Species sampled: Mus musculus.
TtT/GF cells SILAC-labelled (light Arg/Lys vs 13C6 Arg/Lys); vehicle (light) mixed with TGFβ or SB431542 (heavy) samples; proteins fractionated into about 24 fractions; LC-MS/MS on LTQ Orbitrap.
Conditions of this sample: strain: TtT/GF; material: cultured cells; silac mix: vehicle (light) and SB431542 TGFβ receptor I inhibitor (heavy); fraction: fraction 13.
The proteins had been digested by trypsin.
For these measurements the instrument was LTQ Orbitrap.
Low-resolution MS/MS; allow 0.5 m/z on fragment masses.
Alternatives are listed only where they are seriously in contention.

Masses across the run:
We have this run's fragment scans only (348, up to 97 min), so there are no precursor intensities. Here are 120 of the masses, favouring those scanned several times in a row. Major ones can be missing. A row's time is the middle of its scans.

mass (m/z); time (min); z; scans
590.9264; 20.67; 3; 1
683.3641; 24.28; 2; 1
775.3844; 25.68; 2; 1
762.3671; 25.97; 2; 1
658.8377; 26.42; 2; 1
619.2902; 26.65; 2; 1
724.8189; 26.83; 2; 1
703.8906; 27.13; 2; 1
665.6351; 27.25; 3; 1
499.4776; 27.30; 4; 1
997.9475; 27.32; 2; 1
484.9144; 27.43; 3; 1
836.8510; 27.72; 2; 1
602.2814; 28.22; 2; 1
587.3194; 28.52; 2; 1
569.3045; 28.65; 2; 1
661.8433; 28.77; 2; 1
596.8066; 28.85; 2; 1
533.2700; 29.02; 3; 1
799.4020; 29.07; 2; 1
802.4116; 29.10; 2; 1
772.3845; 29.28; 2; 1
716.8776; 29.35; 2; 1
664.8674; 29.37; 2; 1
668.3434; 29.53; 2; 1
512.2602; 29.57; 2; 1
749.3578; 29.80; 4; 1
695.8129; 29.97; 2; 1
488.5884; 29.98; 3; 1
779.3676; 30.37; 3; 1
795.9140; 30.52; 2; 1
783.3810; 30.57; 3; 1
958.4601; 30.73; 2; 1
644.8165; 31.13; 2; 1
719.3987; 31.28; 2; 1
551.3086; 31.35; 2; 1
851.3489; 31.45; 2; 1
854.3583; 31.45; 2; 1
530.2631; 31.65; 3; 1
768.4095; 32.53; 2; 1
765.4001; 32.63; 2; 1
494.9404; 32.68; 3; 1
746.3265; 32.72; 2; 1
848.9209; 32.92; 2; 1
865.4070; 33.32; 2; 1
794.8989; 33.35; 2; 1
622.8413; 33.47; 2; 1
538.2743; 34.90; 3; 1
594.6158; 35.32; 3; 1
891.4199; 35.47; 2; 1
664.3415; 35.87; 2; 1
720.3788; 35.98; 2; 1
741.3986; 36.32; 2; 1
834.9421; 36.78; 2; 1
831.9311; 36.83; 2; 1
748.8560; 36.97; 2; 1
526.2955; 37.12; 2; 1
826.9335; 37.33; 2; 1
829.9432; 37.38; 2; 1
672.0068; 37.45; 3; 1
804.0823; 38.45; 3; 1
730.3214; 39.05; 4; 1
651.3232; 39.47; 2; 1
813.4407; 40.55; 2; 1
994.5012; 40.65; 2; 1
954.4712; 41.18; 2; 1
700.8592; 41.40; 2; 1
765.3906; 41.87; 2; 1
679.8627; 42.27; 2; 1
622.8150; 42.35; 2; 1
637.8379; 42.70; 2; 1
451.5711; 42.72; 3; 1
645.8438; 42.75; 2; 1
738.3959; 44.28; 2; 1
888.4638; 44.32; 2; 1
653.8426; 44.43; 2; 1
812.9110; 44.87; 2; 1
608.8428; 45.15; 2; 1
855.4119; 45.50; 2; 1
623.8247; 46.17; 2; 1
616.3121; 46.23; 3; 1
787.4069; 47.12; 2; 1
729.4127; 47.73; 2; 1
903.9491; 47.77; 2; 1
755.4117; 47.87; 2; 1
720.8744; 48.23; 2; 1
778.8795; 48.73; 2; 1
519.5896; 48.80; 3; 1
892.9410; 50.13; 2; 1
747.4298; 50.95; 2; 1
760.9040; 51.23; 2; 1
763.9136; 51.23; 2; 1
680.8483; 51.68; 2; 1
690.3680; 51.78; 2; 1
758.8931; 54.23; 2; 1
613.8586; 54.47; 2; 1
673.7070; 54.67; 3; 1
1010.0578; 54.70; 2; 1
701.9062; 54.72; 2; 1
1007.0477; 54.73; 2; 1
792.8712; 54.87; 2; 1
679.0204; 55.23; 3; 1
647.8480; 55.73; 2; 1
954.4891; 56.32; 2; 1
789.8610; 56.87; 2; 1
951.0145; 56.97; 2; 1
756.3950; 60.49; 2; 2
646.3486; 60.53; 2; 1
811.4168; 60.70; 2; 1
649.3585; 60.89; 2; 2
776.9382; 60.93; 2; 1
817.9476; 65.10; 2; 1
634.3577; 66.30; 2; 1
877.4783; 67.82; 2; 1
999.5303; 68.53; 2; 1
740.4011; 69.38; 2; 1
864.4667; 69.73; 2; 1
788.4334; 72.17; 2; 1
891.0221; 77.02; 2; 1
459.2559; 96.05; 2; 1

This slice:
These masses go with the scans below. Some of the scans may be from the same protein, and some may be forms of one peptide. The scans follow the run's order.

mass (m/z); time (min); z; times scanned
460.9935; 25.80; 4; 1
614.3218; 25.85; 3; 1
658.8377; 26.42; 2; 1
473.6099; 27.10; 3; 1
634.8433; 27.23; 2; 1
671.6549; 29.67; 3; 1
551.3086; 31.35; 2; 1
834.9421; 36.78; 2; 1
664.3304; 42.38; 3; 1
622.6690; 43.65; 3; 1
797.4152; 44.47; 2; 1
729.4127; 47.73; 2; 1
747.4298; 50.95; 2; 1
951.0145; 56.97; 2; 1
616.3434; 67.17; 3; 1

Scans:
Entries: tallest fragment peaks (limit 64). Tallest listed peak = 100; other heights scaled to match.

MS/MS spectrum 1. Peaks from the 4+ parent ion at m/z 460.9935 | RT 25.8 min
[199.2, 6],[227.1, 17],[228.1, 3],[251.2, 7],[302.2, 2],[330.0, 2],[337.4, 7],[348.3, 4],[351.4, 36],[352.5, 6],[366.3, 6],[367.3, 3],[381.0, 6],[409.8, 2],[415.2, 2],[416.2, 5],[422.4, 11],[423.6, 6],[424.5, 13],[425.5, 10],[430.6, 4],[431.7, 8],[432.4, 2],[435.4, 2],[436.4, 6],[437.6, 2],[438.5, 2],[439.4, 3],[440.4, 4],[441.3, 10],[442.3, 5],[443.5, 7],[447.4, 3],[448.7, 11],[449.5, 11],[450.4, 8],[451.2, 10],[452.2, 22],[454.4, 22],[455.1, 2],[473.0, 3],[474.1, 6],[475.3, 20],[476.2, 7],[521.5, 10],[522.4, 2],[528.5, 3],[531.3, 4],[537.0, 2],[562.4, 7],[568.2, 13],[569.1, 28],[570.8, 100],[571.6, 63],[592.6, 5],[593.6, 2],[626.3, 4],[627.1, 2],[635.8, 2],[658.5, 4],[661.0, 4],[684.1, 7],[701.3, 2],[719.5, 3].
Assignment: HLSHPEPEQQHVIQR[Label:13C(6)]
Conf.: near certain, 99%
Protein: Apoptotic chromatin condensation inducer in the nucleus (Acin1, Q9JIX8)
Ions assigned: b2 251.2; b6^2 351.4; y3 422.4; b11^3 441.3; b4 475.3; b4 M+1 476.2; y4 521.5; y14^3 569.1; y9^2 570.8; y5 658.5

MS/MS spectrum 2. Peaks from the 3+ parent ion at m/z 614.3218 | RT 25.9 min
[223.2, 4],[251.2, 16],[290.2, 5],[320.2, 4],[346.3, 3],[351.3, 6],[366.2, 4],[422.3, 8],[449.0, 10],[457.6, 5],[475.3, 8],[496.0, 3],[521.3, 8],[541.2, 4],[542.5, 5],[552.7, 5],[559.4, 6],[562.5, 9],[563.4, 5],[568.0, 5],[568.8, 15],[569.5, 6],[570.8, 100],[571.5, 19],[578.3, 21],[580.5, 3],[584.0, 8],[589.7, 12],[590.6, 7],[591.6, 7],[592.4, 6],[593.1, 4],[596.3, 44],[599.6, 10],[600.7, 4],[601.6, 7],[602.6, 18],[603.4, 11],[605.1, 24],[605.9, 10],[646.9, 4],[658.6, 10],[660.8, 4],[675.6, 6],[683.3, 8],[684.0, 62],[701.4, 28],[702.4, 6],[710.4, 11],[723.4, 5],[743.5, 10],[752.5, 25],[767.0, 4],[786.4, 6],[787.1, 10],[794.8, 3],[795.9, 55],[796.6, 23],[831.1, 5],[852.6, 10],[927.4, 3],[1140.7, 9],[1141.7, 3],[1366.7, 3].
Same neutral mass as scan 1, at another charge and at about the same time. Shared peaks include scan 1's b2, b4, b6^2, y3, y4, y5, y9^2 and y14^3.
Assignment: HLSHPEPEQQHVIQR[Label:13C(6)]
Conf.: near certain, 99%
Protein: Apoptotic chromatin condensation inducer in the nucleus (Acin1, Q9JIX8)
Ions assigned: a2 223.2; b2 251.2; b3-H2O 320.2; b6^2 351.3; y3 422.3; b4 475.3; y4 521.3; y14^3 568.8; y9^2 570.8; y5 658.6; b11^2 660.8; b6-H2O 683.3; y11^2 684.0; b6 701.4; b6 M+1 702.4; b12^2 710.4; y12-H2O^2 743.5; y12^2 752.5; b13^2 767.0; y6 786.4; y13-H2O^2 787.1; y13^2 795.9; b14^2 831.1; y14^2 852.6; b8 927.4; y9 1140.7; y9 M+1 1141.7; y11 1366.7

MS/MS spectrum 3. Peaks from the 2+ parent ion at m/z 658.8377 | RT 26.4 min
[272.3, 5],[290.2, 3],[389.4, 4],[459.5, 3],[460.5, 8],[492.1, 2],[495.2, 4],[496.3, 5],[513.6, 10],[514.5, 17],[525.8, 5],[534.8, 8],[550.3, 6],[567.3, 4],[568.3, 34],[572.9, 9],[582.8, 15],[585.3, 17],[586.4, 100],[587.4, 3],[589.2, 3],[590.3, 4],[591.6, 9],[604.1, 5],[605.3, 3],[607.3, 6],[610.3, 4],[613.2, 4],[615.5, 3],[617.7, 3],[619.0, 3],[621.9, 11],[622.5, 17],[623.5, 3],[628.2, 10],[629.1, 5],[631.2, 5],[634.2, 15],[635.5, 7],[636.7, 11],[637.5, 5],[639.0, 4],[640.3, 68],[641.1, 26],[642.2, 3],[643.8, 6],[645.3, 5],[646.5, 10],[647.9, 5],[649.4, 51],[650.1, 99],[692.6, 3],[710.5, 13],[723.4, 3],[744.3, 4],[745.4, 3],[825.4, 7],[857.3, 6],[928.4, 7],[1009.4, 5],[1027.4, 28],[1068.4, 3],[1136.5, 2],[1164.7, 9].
Assignment: FTNEDHLAVHK[Label:13C(6)]
Conf.: near certain, 99%
Protein: Cyclic AMP-dependent transcription factor ATF-2 (Atf2, P16951) (or a close relative)
Ions assigned: y2-H2O 272.3; y2 290.2; y3 389.4; y4 460.5; b4 492.1; b9^2 514.5; b10^2 582.8; y10^2 585.3; b5-H2O 589.2; b5-NH3 590.3; b5 607.3; prec-H2O^2 650.1; y6 710.5; b6 744.3; y7 825.4; b7 857.3; b8 928.4; b9-H2O 1009.4; b9 1027.4; y9 1068.4; b10 1164.7

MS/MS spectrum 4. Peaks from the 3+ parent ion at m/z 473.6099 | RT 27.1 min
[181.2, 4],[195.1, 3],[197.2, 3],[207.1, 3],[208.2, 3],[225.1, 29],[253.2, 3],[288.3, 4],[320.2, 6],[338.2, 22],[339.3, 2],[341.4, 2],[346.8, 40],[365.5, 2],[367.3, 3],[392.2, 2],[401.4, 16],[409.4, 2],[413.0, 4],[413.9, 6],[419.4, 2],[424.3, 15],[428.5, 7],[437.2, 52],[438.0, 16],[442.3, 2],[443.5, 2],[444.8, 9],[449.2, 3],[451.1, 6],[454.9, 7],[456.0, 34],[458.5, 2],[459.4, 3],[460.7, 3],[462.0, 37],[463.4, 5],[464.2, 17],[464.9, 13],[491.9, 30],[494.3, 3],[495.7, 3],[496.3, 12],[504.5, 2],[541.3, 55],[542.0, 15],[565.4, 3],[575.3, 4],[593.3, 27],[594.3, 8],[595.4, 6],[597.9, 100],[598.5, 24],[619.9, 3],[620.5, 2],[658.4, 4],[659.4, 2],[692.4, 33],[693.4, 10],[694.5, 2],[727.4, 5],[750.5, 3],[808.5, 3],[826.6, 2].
Assignment: SHLVGVK[Label:13C(6)]PVEADR[Label:13C(6)]
Conf.: near certain, 99%
Protein: Protein transport protein Sec16A (Sec16a, E9QAT4)
Ions assigned: y1 181.2; b2-H2O 207.1; b2 225.1; b3-H2O 320.2; b3 338.2; y6^2 346.8; y3 367.3; b4 437.2; y12^3 444.8; b9^2 462.0; y8^2 463.4; y9^2 491.9; b5 494.3; y4 496.3; y10^2 541.3; b6-H2O 575.3; b6 593.3; b6 M+1 594.3; y11^2 597.9; b12^2 619.9; y6 692.4; y6 M+1 693.4; b7 727.4; y7-H2O 808.5; y7 826.6

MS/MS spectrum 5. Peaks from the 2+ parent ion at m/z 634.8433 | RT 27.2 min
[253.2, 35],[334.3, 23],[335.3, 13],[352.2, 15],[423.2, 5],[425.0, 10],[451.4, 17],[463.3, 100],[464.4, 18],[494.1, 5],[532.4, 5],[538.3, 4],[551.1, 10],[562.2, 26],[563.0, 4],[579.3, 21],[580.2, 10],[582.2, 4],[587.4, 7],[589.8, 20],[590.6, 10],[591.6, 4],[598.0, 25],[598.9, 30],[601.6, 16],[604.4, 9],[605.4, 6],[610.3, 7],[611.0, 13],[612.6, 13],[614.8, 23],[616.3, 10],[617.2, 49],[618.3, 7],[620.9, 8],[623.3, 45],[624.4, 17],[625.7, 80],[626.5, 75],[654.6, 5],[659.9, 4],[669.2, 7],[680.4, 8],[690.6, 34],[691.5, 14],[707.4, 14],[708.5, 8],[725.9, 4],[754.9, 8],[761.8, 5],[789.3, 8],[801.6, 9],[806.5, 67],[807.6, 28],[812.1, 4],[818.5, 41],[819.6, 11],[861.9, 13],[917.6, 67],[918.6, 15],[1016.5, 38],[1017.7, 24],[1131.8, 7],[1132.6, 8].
Assignment: HDVVQGAVPQGR[Label:13C(6)]
Conf.: near certain, 99%
Protein: Small subunit processome component 20 homolog (Utp20, Q5XG71)
Ions assigned: b2 253.2; b3-H2O 334.3; b3 352.2; a4 423.2; b4 451.4; y4 463.3; y4 M+1 464.4; b5 579.3; b5 M+1 580.2; prec-H2O^2 625.7; y7 690.6; y7 M+1 691.5; b7 707.4; b7 M+1 708.5; b8 806.5; b8 M+1 807.6; y8 818.5; y8 M+1 819.6; y9 917.6; y9 M+1 918.6; y10 1016.5; y10 M+1 1017.7; y11 1131.8

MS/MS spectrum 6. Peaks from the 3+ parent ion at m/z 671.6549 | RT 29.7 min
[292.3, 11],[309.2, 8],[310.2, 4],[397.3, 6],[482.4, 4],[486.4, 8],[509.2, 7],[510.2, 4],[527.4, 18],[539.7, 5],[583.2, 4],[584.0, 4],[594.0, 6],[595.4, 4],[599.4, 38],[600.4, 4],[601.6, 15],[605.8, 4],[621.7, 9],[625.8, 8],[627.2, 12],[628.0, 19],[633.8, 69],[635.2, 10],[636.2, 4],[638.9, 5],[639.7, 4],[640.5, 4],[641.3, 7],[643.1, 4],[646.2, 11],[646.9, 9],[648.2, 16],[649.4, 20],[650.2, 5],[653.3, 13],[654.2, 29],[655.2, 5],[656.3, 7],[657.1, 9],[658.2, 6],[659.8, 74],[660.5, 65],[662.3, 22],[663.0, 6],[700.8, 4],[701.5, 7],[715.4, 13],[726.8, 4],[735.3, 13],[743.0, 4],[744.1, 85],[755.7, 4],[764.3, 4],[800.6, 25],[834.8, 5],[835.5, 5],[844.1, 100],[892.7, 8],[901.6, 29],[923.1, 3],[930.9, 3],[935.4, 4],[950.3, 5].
Assignment: NPDSLGNEHNSFSQPVHK[Label:13C(6)]
Conf.: near certain, 99%
Protein: Crystallin beta-gamma domain containing 1 (Crybg1, A0A0G2JG52)
Ions assigned: b3-H2O 309.2; y4 486.4; b5-H2O 509.2; b5 527.4; b10^2 539.7; b11^2 583.2; y10^2 594.0; y16^3 601.6; y17^3 633.8; y11-H2O^2 649.4; b12^2 657.1; y6 701.5; y12^2 715.4; y13^2 744.1; y14^2 800.6; y15^2 844.1; y16^2 901.6; b17^2 930.9; y8 935.4

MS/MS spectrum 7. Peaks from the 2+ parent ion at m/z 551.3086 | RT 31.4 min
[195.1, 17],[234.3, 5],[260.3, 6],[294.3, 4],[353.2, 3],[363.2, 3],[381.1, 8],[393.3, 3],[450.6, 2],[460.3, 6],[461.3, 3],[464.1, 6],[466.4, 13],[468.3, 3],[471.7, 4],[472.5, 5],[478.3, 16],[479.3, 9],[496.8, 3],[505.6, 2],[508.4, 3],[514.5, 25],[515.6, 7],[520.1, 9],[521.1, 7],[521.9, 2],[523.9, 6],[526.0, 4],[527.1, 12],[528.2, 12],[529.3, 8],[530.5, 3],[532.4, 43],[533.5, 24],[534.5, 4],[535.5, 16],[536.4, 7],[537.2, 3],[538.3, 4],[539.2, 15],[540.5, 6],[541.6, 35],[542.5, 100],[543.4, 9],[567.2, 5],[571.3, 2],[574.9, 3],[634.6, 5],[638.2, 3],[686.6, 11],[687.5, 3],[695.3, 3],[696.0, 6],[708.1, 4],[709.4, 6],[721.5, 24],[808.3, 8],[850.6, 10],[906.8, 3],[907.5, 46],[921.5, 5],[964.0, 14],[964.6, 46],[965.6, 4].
Assignment: HGGESVAAVLR[Label:13C(6)]
Conf.: near certain, 99%
Protein: 2-hydroxyacyl-CoA lyase 2 (Ilvbl, Q8BU33)
Ions assigned: b2 195.1; y2 294.3; a4 353.2; b4-H2O 363.2; b4 381.1; y3 393.3; b5 468.3; y5 535.5; y5 M+1 536.4; prec-H2O^2 542.5; b6 567.2; b8 709.4; y7 721.5; b9 808.3; y8 850.6; y9 907.5; b10 921.5; y10 964.6; y10 M+1 965.6

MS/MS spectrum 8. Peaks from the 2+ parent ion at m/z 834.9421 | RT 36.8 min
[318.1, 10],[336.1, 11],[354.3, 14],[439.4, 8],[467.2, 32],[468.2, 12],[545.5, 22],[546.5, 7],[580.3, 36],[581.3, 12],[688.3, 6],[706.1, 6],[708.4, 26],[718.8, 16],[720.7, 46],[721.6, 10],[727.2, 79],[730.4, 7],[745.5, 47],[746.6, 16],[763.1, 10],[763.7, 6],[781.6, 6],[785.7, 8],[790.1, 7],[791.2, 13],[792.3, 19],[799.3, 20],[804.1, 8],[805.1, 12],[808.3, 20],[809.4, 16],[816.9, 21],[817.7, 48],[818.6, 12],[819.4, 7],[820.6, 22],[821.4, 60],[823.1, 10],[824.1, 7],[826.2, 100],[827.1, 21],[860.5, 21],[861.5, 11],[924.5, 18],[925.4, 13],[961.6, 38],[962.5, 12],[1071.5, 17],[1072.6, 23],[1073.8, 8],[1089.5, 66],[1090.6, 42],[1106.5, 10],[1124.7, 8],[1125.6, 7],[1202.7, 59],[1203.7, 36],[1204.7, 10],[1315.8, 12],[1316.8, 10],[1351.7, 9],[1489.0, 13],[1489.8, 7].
Assignment: SEHLIQTDTVNLHR[Label:13C(6)]
Conf.: near certain, 99%
Protein: Ras-related protein Rab-9A (Rab9a, Q9R0M6)
Ions assigned: y2 318.1; b3-H2O 336.1; a4 439.4; b4 467.2; b4 M+1 468.2; y9^2 or y4 545.5; b5 580.3; b5 M+1 581.3; b6 708.4; y12^2 727.2; y6 745.5; y6 M+1 746.6; b7-NH3 792.3; prec-H2O^2 826.2; y7 860.5; y7 M+1 861.5; b8 924.5; b8 M+1 925.4; y8 961.6; y8 M+1 962.5; y9-H2O 1071.5; y9-NH3 1072.6; y9-NH3 M+1 1073.8; y9 1089.5; y9 M+1 1090.6; b10-H2O 1106.5; b10 1124.7; y10 1202.7; y10 M+1 1203.7; y11 1315.8; y11 M+1 1316.8; b12 1351.7

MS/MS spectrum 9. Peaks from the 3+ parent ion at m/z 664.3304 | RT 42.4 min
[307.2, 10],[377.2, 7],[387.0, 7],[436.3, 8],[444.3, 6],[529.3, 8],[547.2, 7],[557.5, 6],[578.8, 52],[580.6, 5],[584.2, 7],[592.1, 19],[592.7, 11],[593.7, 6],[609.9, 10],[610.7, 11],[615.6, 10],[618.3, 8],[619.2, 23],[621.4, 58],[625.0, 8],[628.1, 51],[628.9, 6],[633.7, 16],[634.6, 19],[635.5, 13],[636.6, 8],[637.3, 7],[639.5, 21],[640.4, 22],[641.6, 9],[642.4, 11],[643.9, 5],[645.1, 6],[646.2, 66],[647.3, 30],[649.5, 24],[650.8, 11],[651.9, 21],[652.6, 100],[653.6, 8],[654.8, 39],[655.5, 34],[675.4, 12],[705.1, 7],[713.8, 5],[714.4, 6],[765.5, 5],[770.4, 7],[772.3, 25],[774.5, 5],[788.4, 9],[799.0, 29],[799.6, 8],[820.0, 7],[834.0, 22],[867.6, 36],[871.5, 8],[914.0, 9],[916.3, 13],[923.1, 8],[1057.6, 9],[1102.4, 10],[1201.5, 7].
Assignment: EQHGLQLQGEVSQLHC[Carbamidomethyl]K
Conf.: near certain, 99%
Protein: Early endosome antigen 1 (Eea1, Q8BL66)
Ions assigned: y2 307.2; b3-H2O 377.2; y6^2 387.0; y7^2 436.3; y3 444.3; y9^2 529.3; b5-H2O 547.2; y15^3 578.8; b11^2 610.7; y16^3 621.4; b6-H2O 675.4; y12^2 713.8; b14-H2O^2 765.5; y13^2 770.4; y6 772.3; b14^2 774.5; b7-H2O 788.4; y14^2 799.0; b15-H2O^2 834.0; y15^2 867.6; y7 871.5; b16-H2O^2 914.0; y9 1057.6; b10-H2O 1102.4; b11-H2O 1201.5

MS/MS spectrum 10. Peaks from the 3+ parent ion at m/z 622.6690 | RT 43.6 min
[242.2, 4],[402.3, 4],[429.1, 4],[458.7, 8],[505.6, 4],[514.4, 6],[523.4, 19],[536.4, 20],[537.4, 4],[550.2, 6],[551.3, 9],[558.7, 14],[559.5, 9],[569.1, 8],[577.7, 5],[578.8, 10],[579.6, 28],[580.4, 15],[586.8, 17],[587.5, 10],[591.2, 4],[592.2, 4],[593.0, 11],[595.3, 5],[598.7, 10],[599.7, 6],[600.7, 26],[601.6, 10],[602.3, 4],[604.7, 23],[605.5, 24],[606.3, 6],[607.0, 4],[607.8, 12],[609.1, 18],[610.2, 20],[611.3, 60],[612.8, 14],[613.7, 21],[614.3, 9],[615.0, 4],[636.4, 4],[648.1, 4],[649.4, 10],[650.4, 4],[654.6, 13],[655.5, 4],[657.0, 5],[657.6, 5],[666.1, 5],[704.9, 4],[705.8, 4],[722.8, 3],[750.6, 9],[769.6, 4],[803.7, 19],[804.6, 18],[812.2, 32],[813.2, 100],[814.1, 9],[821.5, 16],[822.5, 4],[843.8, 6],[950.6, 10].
Assignment: LQSEHAHLEATINQLR[Label:13C(6)]
Conf.: near certain, 99%
Protein: Early endosome antigen 1 (Eea1, Q8BL66)
Ions assigned: b2 242.2; b8^2 458.7; b9^2 or y9-H2O^2 523.4; y4 536.4; y4 M+1 537.4; b10^2 558.7; b5 595.3; y11^2 636.4; y5 649.4; y5 M+1 650.4; y12^2 704.9; y6 750.6; y13^2 769.6; y14^2 813.2; y7 821.5; y7 M+1 822.5; y8 950.6

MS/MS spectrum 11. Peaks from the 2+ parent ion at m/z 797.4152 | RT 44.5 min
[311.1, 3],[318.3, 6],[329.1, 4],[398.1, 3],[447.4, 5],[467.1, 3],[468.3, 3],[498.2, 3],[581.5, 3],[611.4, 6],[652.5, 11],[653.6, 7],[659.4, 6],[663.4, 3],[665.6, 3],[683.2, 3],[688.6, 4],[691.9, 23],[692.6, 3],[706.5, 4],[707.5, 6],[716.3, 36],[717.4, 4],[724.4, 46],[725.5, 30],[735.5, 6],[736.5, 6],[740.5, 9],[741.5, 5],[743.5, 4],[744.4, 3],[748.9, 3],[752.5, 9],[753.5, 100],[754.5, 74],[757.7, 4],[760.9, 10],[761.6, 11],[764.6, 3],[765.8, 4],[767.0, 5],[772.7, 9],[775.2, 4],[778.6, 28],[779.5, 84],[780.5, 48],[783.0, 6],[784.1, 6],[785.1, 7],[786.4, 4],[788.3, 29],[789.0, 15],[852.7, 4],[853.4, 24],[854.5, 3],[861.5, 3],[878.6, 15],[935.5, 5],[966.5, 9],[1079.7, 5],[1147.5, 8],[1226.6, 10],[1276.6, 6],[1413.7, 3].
Assignment: NPGVFLIHGPDEHR[Label:13C(6)]
Conf.: near certain, 99%
Protein: Mannosyl-oligosaccharide 1,2-alpha-mannosidase IB (Man1a2, P39098)
Ions assigned: y2 318.3; y3 447.4; b5-NH3 498.2; b6-NH3 611.4; y5 659.4; y11^2 663.4; y12^2 691.9; y6 716.3; y6 M+1 717.4; b7-NH3 724.4; y13^2 740.5; prec-H2O^2 788.3; y7 853.4; y7 M+1 854.5; b8-NH3 861.5; b8 878.6; b9 935.5; y8 966.5; y9 1079.7; b11 1147.5; y10 1226.6; b12 1276.6; b13 1413.7

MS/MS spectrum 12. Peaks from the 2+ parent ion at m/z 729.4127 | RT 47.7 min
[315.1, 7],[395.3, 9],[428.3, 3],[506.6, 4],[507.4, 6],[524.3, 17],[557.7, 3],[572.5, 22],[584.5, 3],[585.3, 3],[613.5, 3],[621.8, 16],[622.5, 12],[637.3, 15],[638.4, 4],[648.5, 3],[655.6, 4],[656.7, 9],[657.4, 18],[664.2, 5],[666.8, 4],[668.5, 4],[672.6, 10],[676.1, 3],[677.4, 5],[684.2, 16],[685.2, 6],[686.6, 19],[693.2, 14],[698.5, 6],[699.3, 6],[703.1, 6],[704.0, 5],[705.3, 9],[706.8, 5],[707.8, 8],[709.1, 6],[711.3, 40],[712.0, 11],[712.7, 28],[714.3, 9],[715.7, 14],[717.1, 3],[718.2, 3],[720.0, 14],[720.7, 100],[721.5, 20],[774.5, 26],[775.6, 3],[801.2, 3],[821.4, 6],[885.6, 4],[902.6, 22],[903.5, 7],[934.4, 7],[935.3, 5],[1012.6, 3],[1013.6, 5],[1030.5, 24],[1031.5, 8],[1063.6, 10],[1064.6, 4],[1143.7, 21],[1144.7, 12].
Assignment: NTVLQQHLETLR[Label:13C(6)]
Conf.: near certain, 99%
Protein: High mobility group protein 20A (Hmg20a, Q9DC33)
Ions assigned: b3 315.1; y3 395.3; b4 428.3; y4 524.3; y9^2 572.5; y10^2 621.8; y5 637.3; y5 M+1 638.4; y11^2 672.6; prec-H2O^2 720.7; y6 774.5; y6 M+1 775.6; b7 821.4; y7 902.6; y7 M+1 903.5; b8 934.4; b8 M+1 935.3; y8-H2O 1012.6; y8-NH3 1013.6; y8 1030.5; y8 M+1 1031.5; b9 1063.6; b9 M+1 1064.6; y9 1143.7; y9 M+1 1144.7

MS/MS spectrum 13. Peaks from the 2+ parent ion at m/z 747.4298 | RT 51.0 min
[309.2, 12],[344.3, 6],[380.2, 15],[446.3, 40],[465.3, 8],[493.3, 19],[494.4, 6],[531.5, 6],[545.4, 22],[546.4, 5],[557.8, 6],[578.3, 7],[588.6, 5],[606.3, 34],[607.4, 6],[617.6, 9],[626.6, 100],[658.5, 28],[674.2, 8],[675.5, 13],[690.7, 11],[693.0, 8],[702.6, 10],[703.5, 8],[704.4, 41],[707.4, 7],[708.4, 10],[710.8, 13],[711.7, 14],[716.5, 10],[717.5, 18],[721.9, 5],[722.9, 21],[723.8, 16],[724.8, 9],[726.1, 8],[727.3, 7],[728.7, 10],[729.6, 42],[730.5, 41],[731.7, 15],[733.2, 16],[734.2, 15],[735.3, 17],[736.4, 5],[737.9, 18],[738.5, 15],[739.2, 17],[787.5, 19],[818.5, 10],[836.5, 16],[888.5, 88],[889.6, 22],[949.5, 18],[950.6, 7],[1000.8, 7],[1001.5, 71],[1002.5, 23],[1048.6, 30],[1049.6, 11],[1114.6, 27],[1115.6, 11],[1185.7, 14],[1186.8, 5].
Assignment: LEHLITELVHQR[Label:13C(6)]
Conf.: near certain, 99%
Protein: Cytoplasmic dynein 1 heavy chain 1 (Dync1h1, Q9JHU4)
Ions assigned: y2 309.2; b3 380.2; y3 446.3; a4 465.3; b4 493.3; b4 M+1 494.4; y4 545.4; y4 M+1 546.4; y9^2 557.8; a5 578.3; b5 606.3; b5 M+1 607.4; y10^2 626.6; y5 658.5; b6 707.4; prec-H2O^2 738.5; y6 787.5; b7-H2O 818.5; b7 836.5; y7 888.5; y7 M+1 889.6; b8 949.5; b8 M+1 950.6; y8 1001.5; y8 M+1 1002.5; b9 1048.6; b9 M+1 1049.6; y9 1114.6; y9 M+1 1115.6; b10 1185.7; b10 M+1 1186.8

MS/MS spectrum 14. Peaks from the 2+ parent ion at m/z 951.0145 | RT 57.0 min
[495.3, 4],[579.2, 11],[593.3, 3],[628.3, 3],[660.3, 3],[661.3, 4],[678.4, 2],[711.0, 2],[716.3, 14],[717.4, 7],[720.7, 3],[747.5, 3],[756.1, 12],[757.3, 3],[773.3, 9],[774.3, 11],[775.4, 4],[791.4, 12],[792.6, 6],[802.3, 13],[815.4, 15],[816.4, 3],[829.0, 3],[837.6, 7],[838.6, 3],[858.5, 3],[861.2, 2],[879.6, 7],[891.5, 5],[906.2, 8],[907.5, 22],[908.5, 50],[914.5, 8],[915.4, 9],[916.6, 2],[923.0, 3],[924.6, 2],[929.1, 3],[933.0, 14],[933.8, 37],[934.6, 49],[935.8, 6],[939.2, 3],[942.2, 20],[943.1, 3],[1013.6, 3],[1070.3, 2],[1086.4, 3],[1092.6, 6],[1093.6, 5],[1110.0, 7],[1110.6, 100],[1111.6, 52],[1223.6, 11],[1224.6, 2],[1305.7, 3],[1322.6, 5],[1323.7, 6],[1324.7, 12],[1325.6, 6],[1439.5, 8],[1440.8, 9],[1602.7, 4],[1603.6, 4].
Assignment: NLAYDTLPVVVHGNGPTK[Label:13C(6)]
Conf.: near certain, 99%
Protein: Procollagen-lysine,2-oxoglutarate 5-dioxygenase 1 (Plod1, Q9R0E2)
Ions assigned: y6 579.2; b6-H2O 660.3; b6-NH3 661.3; y7 716.3; y7 M+1 717.4; b7-H2O 773.3; b7-NH3 774.3; b7-NH3 M+1 775.4; b7 791.4; y15^2 802.3; y8 815.4; y8 M+1 816.4; y9 914.5; prec-H2O^2 942.2; y10 1013.6; b10 1086.4; y11-H2O 1092.6; y11 1110.6; y11 M+1 1111.6; y12 1223.6; y12 M+1 1224.6; b12-NH3 1305.7; b12 1322.6; y13 1324.7; y13 M+1 1325.6

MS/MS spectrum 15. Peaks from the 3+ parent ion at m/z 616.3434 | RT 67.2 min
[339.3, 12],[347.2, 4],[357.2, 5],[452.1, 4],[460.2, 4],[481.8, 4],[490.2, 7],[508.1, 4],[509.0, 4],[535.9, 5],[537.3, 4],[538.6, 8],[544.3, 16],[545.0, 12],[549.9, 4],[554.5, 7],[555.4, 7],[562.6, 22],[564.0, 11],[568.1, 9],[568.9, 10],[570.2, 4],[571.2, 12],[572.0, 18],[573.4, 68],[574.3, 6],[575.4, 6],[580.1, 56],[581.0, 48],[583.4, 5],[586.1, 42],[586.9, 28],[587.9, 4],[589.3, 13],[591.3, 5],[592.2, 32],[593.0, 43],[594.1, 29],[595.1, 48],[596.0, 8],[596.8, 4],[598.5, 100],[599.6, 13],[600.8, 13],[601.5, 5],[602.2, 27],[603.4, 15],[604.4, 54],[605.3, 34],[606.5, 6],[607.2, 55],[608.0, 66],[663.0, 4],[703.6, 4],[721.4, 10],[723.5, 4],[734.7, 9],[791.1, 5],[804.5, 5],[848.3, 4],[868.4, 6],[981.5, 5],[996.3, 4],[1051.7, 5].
Assignment: TQHGVLSQQFVELINK[Label:13C(6)]
Conf.: long shot, 35%
Runners-up: something else [likely, 65%]
Protein: Syntaxin-4 (Stx4, P70452), if the peptide is right
Ions assigned: a3 339.3; b10^2 564.0; b11-H2O^2 or y5-H2O 604.4; y11^2 663.0; y6 721.4; b7 723.5; b13^2 734.7; b14^2 791.1; y7 868.4

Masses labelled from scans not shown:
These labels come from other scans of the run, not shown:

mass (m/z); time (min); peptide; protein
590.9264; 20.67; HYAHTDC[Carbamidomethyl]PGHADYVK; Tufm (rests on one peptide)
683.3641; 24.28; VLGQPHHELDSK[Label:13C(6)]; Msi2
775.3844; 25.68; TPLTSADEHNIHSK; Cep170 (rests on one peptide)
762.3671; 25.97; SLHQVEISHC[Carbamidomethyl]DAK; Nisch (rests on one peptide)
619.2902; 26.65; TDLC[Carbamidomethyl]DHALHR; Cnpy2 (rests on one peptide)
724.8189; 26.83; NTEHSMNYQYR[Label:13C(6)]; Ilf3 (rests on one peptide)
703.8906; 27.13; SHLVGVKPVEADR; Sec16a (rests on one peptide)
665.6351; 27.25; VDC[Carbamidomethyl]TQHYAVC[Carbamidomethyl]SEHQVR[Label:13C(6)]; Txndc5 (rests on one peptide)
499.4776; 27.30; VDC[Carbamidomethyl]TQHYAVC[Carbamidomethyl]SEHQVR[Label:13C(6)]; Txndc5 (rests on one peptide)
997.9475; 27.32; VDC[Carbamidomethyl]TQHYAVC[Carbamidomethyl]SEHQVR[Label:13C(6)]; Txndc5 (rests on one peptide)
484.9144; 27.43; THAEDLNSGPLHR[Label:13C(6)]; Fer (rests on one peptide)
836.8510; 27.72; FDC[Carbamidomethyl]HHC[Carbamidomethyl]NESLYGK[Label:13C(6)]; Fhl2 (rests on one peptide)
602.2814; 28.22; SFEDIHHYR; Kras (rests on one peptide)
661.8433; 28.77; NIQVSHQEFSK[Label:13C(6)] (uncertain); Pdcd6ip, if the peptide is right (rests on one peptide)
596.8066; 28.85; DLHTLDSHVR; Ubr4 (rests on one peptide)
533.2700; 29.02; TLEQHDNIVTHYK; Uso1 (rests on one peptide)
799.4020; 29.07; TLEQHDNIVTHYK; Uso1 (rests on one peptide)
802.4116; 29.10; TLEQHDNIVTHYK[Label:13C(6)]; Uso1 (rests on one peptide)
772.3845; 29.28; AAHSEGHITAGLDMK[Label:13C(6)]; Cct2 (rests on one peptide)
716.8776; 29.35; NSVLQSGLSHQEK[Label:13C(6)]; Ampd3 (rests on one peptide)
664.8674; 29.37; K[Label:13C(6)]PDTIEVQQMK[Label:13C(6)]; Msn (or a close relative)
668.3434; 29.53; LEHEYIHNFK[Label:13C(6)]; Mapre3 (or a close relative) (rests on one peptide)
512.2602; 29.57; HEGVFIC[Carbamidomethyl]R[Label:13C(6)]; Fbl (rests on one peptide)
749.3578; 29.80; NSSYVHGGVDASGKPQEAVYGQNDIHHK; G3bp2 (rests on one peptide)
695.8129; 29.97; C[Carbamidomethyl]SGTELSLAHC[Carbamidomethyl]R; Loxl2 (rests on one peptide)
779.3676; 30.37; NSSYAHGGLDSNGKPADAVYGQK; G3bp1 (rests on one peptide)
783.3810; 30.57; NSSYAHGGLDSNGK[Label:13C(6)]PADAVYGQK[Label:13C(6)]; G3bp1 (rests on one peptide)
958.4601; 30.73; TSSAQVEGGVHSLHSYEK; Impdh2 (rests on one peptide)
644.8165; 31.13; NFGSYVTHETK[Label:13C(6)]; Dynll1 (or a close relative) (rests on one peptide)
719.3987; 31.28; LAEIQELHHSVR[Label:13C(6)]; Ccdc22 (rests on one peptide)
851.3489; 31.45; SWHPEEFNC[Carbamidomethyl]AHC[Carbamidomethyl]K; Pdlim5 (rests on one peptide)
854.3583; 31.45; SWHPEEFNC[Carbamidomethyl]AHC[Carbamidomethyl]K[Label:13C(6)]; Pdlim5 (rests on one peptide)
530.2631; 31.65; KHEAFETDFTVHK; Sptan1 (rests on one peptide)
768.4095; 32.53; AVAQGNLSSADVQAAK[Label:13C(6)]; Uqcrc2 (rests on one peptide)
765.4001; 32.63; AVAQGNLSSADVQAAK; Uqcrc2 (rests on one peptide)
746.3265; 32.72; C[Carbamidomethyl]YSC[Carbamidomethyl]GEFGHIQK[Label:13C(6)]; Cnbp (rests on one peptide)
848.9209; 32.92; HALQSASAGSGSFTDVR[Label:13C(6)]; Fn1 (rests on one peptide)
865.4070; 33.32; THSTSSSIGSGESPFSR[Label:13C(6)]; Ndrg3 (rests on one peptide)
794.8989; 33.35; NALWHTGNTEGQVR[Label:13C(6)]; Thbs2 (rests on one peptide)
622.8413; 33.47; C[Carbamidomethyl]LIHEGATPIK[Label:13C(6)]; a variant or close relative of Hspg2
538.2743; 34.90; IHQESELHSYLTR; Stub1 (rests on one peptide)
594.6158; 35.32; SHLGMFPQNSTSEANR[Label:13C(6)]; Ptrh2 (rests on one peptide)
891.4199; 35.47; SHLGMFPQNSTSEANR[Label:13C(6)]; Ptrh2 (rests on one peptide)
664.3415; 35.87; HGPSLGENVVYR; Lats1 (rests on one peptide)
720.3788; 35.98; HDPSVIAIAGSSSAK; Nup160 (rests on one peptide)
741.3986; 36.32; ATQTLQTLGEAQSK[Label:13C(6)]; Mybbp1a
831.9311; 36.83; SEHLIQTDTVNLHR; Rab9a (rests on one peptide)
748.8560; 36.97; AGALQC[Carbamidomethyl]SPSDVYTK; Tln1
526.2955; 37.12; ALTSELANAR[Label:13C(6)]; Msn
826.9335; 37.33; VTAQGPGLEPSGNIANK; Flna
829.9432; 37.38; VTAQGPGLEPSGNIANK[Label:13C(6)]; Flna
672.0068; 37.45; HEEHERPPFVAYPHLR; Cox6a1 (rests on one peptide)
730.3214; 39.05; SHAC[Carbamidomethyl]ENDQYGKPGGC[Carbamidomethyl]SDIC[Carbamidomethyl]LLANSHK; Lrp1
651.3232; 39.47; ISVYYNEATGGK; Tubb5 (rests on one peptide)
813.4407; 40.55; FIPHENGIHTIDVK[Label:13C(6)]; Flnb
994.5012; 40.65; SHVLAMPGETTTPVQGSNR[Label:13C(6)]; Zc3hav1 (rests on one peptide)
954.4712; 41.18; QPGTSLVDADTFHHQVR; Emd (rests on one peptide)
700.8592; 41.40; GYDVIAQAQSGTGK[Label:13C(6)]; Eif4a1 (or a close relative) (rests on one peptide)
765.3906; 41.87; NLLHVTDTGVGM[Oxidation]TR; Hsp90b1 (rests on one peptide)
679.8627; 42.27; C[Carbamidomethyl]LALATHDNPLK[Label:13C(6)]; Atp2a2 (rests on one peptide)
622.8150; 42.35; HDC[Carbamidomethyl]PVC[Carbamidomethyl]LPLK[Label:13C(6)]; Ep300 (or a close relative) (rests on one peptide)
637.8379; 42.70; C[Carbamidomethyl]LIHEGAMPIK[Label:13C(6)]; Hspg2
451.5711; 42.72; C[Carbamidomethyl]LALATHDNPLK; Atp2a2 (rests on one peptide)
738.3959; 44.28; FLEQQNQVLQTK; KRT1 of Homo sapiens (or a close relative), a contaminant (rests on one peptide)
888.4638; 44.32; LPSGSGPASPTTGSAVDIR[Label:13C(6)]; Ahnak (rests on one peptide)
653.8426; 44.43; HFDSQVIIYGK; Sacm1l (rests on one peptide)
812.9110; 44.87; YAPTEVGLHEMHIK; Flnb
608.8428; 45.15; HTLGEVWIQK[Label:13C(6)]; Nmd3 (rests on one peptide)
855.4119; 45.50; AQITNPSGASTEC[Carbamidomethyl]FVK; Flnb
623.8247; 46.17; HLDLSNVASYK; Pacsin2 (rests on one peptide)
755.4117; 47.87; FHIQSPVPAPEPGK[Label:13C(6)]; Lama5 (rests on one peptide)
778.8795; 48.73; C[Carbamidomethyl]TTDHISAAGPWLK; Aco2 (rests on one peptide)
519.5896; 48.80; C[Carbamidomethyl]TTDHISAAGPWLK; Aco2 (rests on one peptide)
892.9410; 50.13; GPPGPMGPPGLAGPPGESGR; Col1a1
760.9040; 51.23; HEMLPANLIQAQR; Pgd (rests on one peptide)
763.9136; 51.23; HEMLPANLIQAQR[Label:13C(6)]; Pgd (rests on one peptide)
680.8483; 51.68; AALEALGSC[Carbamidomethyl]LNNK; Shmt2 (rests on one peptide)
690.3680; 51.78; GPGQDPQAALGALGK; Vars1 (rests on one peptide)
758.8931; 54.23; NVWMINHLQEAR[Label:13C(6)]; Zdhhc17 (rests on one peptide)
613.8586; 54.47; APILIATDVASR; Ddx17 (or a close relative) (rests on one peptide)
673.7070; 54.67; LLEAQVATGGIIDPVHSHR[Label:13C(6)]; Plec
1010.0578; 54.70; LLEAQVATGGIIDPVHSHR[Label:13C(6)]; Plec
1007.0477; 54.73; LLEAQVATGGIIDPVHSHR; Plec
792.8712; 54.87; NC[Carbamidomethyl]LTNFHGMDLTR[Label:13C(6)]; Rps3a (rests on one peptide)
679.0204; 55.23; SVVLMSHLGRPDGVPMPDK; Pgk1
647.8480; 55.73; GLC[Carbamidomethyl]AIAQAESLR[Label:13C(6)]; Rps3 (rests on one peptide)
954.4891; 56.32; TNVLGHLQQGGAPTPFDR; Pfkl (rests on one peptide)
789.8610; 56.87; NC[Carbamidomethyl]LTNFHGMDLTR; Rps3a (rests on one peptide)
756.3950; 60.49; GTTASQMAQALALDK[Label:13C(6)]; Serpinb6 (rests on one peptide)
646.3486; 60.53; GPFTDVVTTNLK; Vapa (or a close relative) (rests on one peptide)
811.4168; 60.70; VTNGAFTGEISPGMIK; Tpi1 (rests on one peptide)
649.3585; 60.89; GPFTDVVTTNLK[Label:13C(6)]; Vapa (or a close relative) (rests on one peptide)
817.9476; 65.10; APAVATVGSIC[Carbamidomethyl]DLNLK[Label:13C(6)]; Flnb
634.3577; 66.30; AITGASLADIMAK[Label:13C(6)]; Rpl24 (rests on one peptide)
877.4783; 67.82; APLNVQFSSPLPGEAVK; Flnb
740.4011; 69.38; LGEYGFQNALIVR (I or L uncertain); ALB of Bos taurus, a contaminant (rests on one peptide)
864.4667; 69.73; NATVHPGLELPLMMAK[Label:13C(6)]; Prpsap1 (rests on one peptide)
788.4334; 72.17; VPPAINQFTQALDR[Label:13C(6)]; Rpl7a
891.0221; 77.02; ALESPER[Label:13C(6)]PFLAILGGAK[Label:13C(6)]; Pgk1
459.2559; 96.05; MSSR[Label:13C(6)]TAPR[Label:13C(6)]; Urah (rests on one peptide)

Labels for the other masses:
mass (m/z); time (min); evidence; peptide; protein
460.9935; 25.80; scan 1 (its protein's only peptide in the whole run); HLSHPEPEQQHVIQR[Label:13C(6)]; Acin1 (rests on one peptide)
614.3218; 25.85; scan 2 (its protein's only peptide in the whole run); HLSHPEPEQQHVIQR[Label:13C(6)]; Acin1 (rests on one peptide)
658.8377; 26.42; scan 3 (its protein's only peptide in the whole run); FTNEDHLAVHK[Label:13C(6)]; Atf2 (or a close relative) (rests on one peptide)
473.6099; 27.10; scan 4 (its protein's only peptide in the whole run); SHLVGVK[Label:13C(6)]PVEADR[Label:13C(6)]; Sec16a (rests on one peptide)
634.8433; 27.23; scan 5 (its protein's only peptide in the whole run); HDVVQGAVPQGR[Label:13C(6)]; Utp20 (rests on one peptide)
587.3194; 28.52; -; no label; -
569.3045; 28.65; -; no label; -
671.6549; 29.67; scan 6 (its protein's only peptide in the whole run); NPDSLGNEHNSFSQPVHK[Label:13C(6)]; Crybg1 (rests on one peptide)
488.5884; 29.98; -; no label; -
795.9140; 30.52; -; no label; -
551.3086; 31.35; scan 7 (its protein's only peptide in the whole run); HGGESVAAVLR[Label:13C(6)]; Ilvbl (rests on one peptide)
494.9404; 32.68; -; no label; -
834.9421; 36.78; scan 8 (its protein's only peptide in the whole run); SEHLIQTDTVNLHR[Label:13C(6)]; Rab9a (rests on one peptide)
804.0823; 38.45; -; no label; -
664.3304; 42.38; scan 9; EQHGLQLQGEVSQLHC[Carbamidomethyl]K; Eea1
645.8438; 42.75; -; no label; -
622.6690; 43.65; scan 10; LQSEHAHLEATINQLR[Label:13C(6)]; Eea1
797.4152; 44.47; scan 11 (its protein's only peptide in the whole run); NPGVFLIHGPDEHR[Label:13C(6)]; Man1a2 (rests on one peptide)
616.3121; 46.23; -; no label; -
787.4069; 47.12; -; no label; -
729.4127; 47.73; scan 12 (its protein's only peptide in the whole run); NTVLQQHLETLR[Label:13C(6)]; Hmg20a (rests on one peptide)
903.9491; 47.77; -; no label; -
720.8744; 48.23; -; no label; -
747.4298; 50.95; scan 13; LEHLITELVHQR[Label:13C(6)]; Dync1h1
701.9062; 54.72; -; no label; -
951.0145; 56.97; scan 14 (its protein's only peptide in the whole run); NLAYDTLPVVVHGNGPTK[Label:13C(6)]; Plod1 (rests on one peptide)
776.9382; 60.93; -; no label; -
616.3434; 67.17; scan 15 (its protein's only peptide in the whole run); TQHGVLSQQFVELINK[Label:13C(6)] (only a guess); Stx4, if the peptide is right (rests on one peptide)
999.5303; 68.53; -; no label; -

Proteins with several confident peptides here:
- Scans 9 and 10: 2 peptides of Early endosome antigen 1 (Eea1, Q8BL66). These scans cover residues 258-273 and 406-422 of its 1411 residues.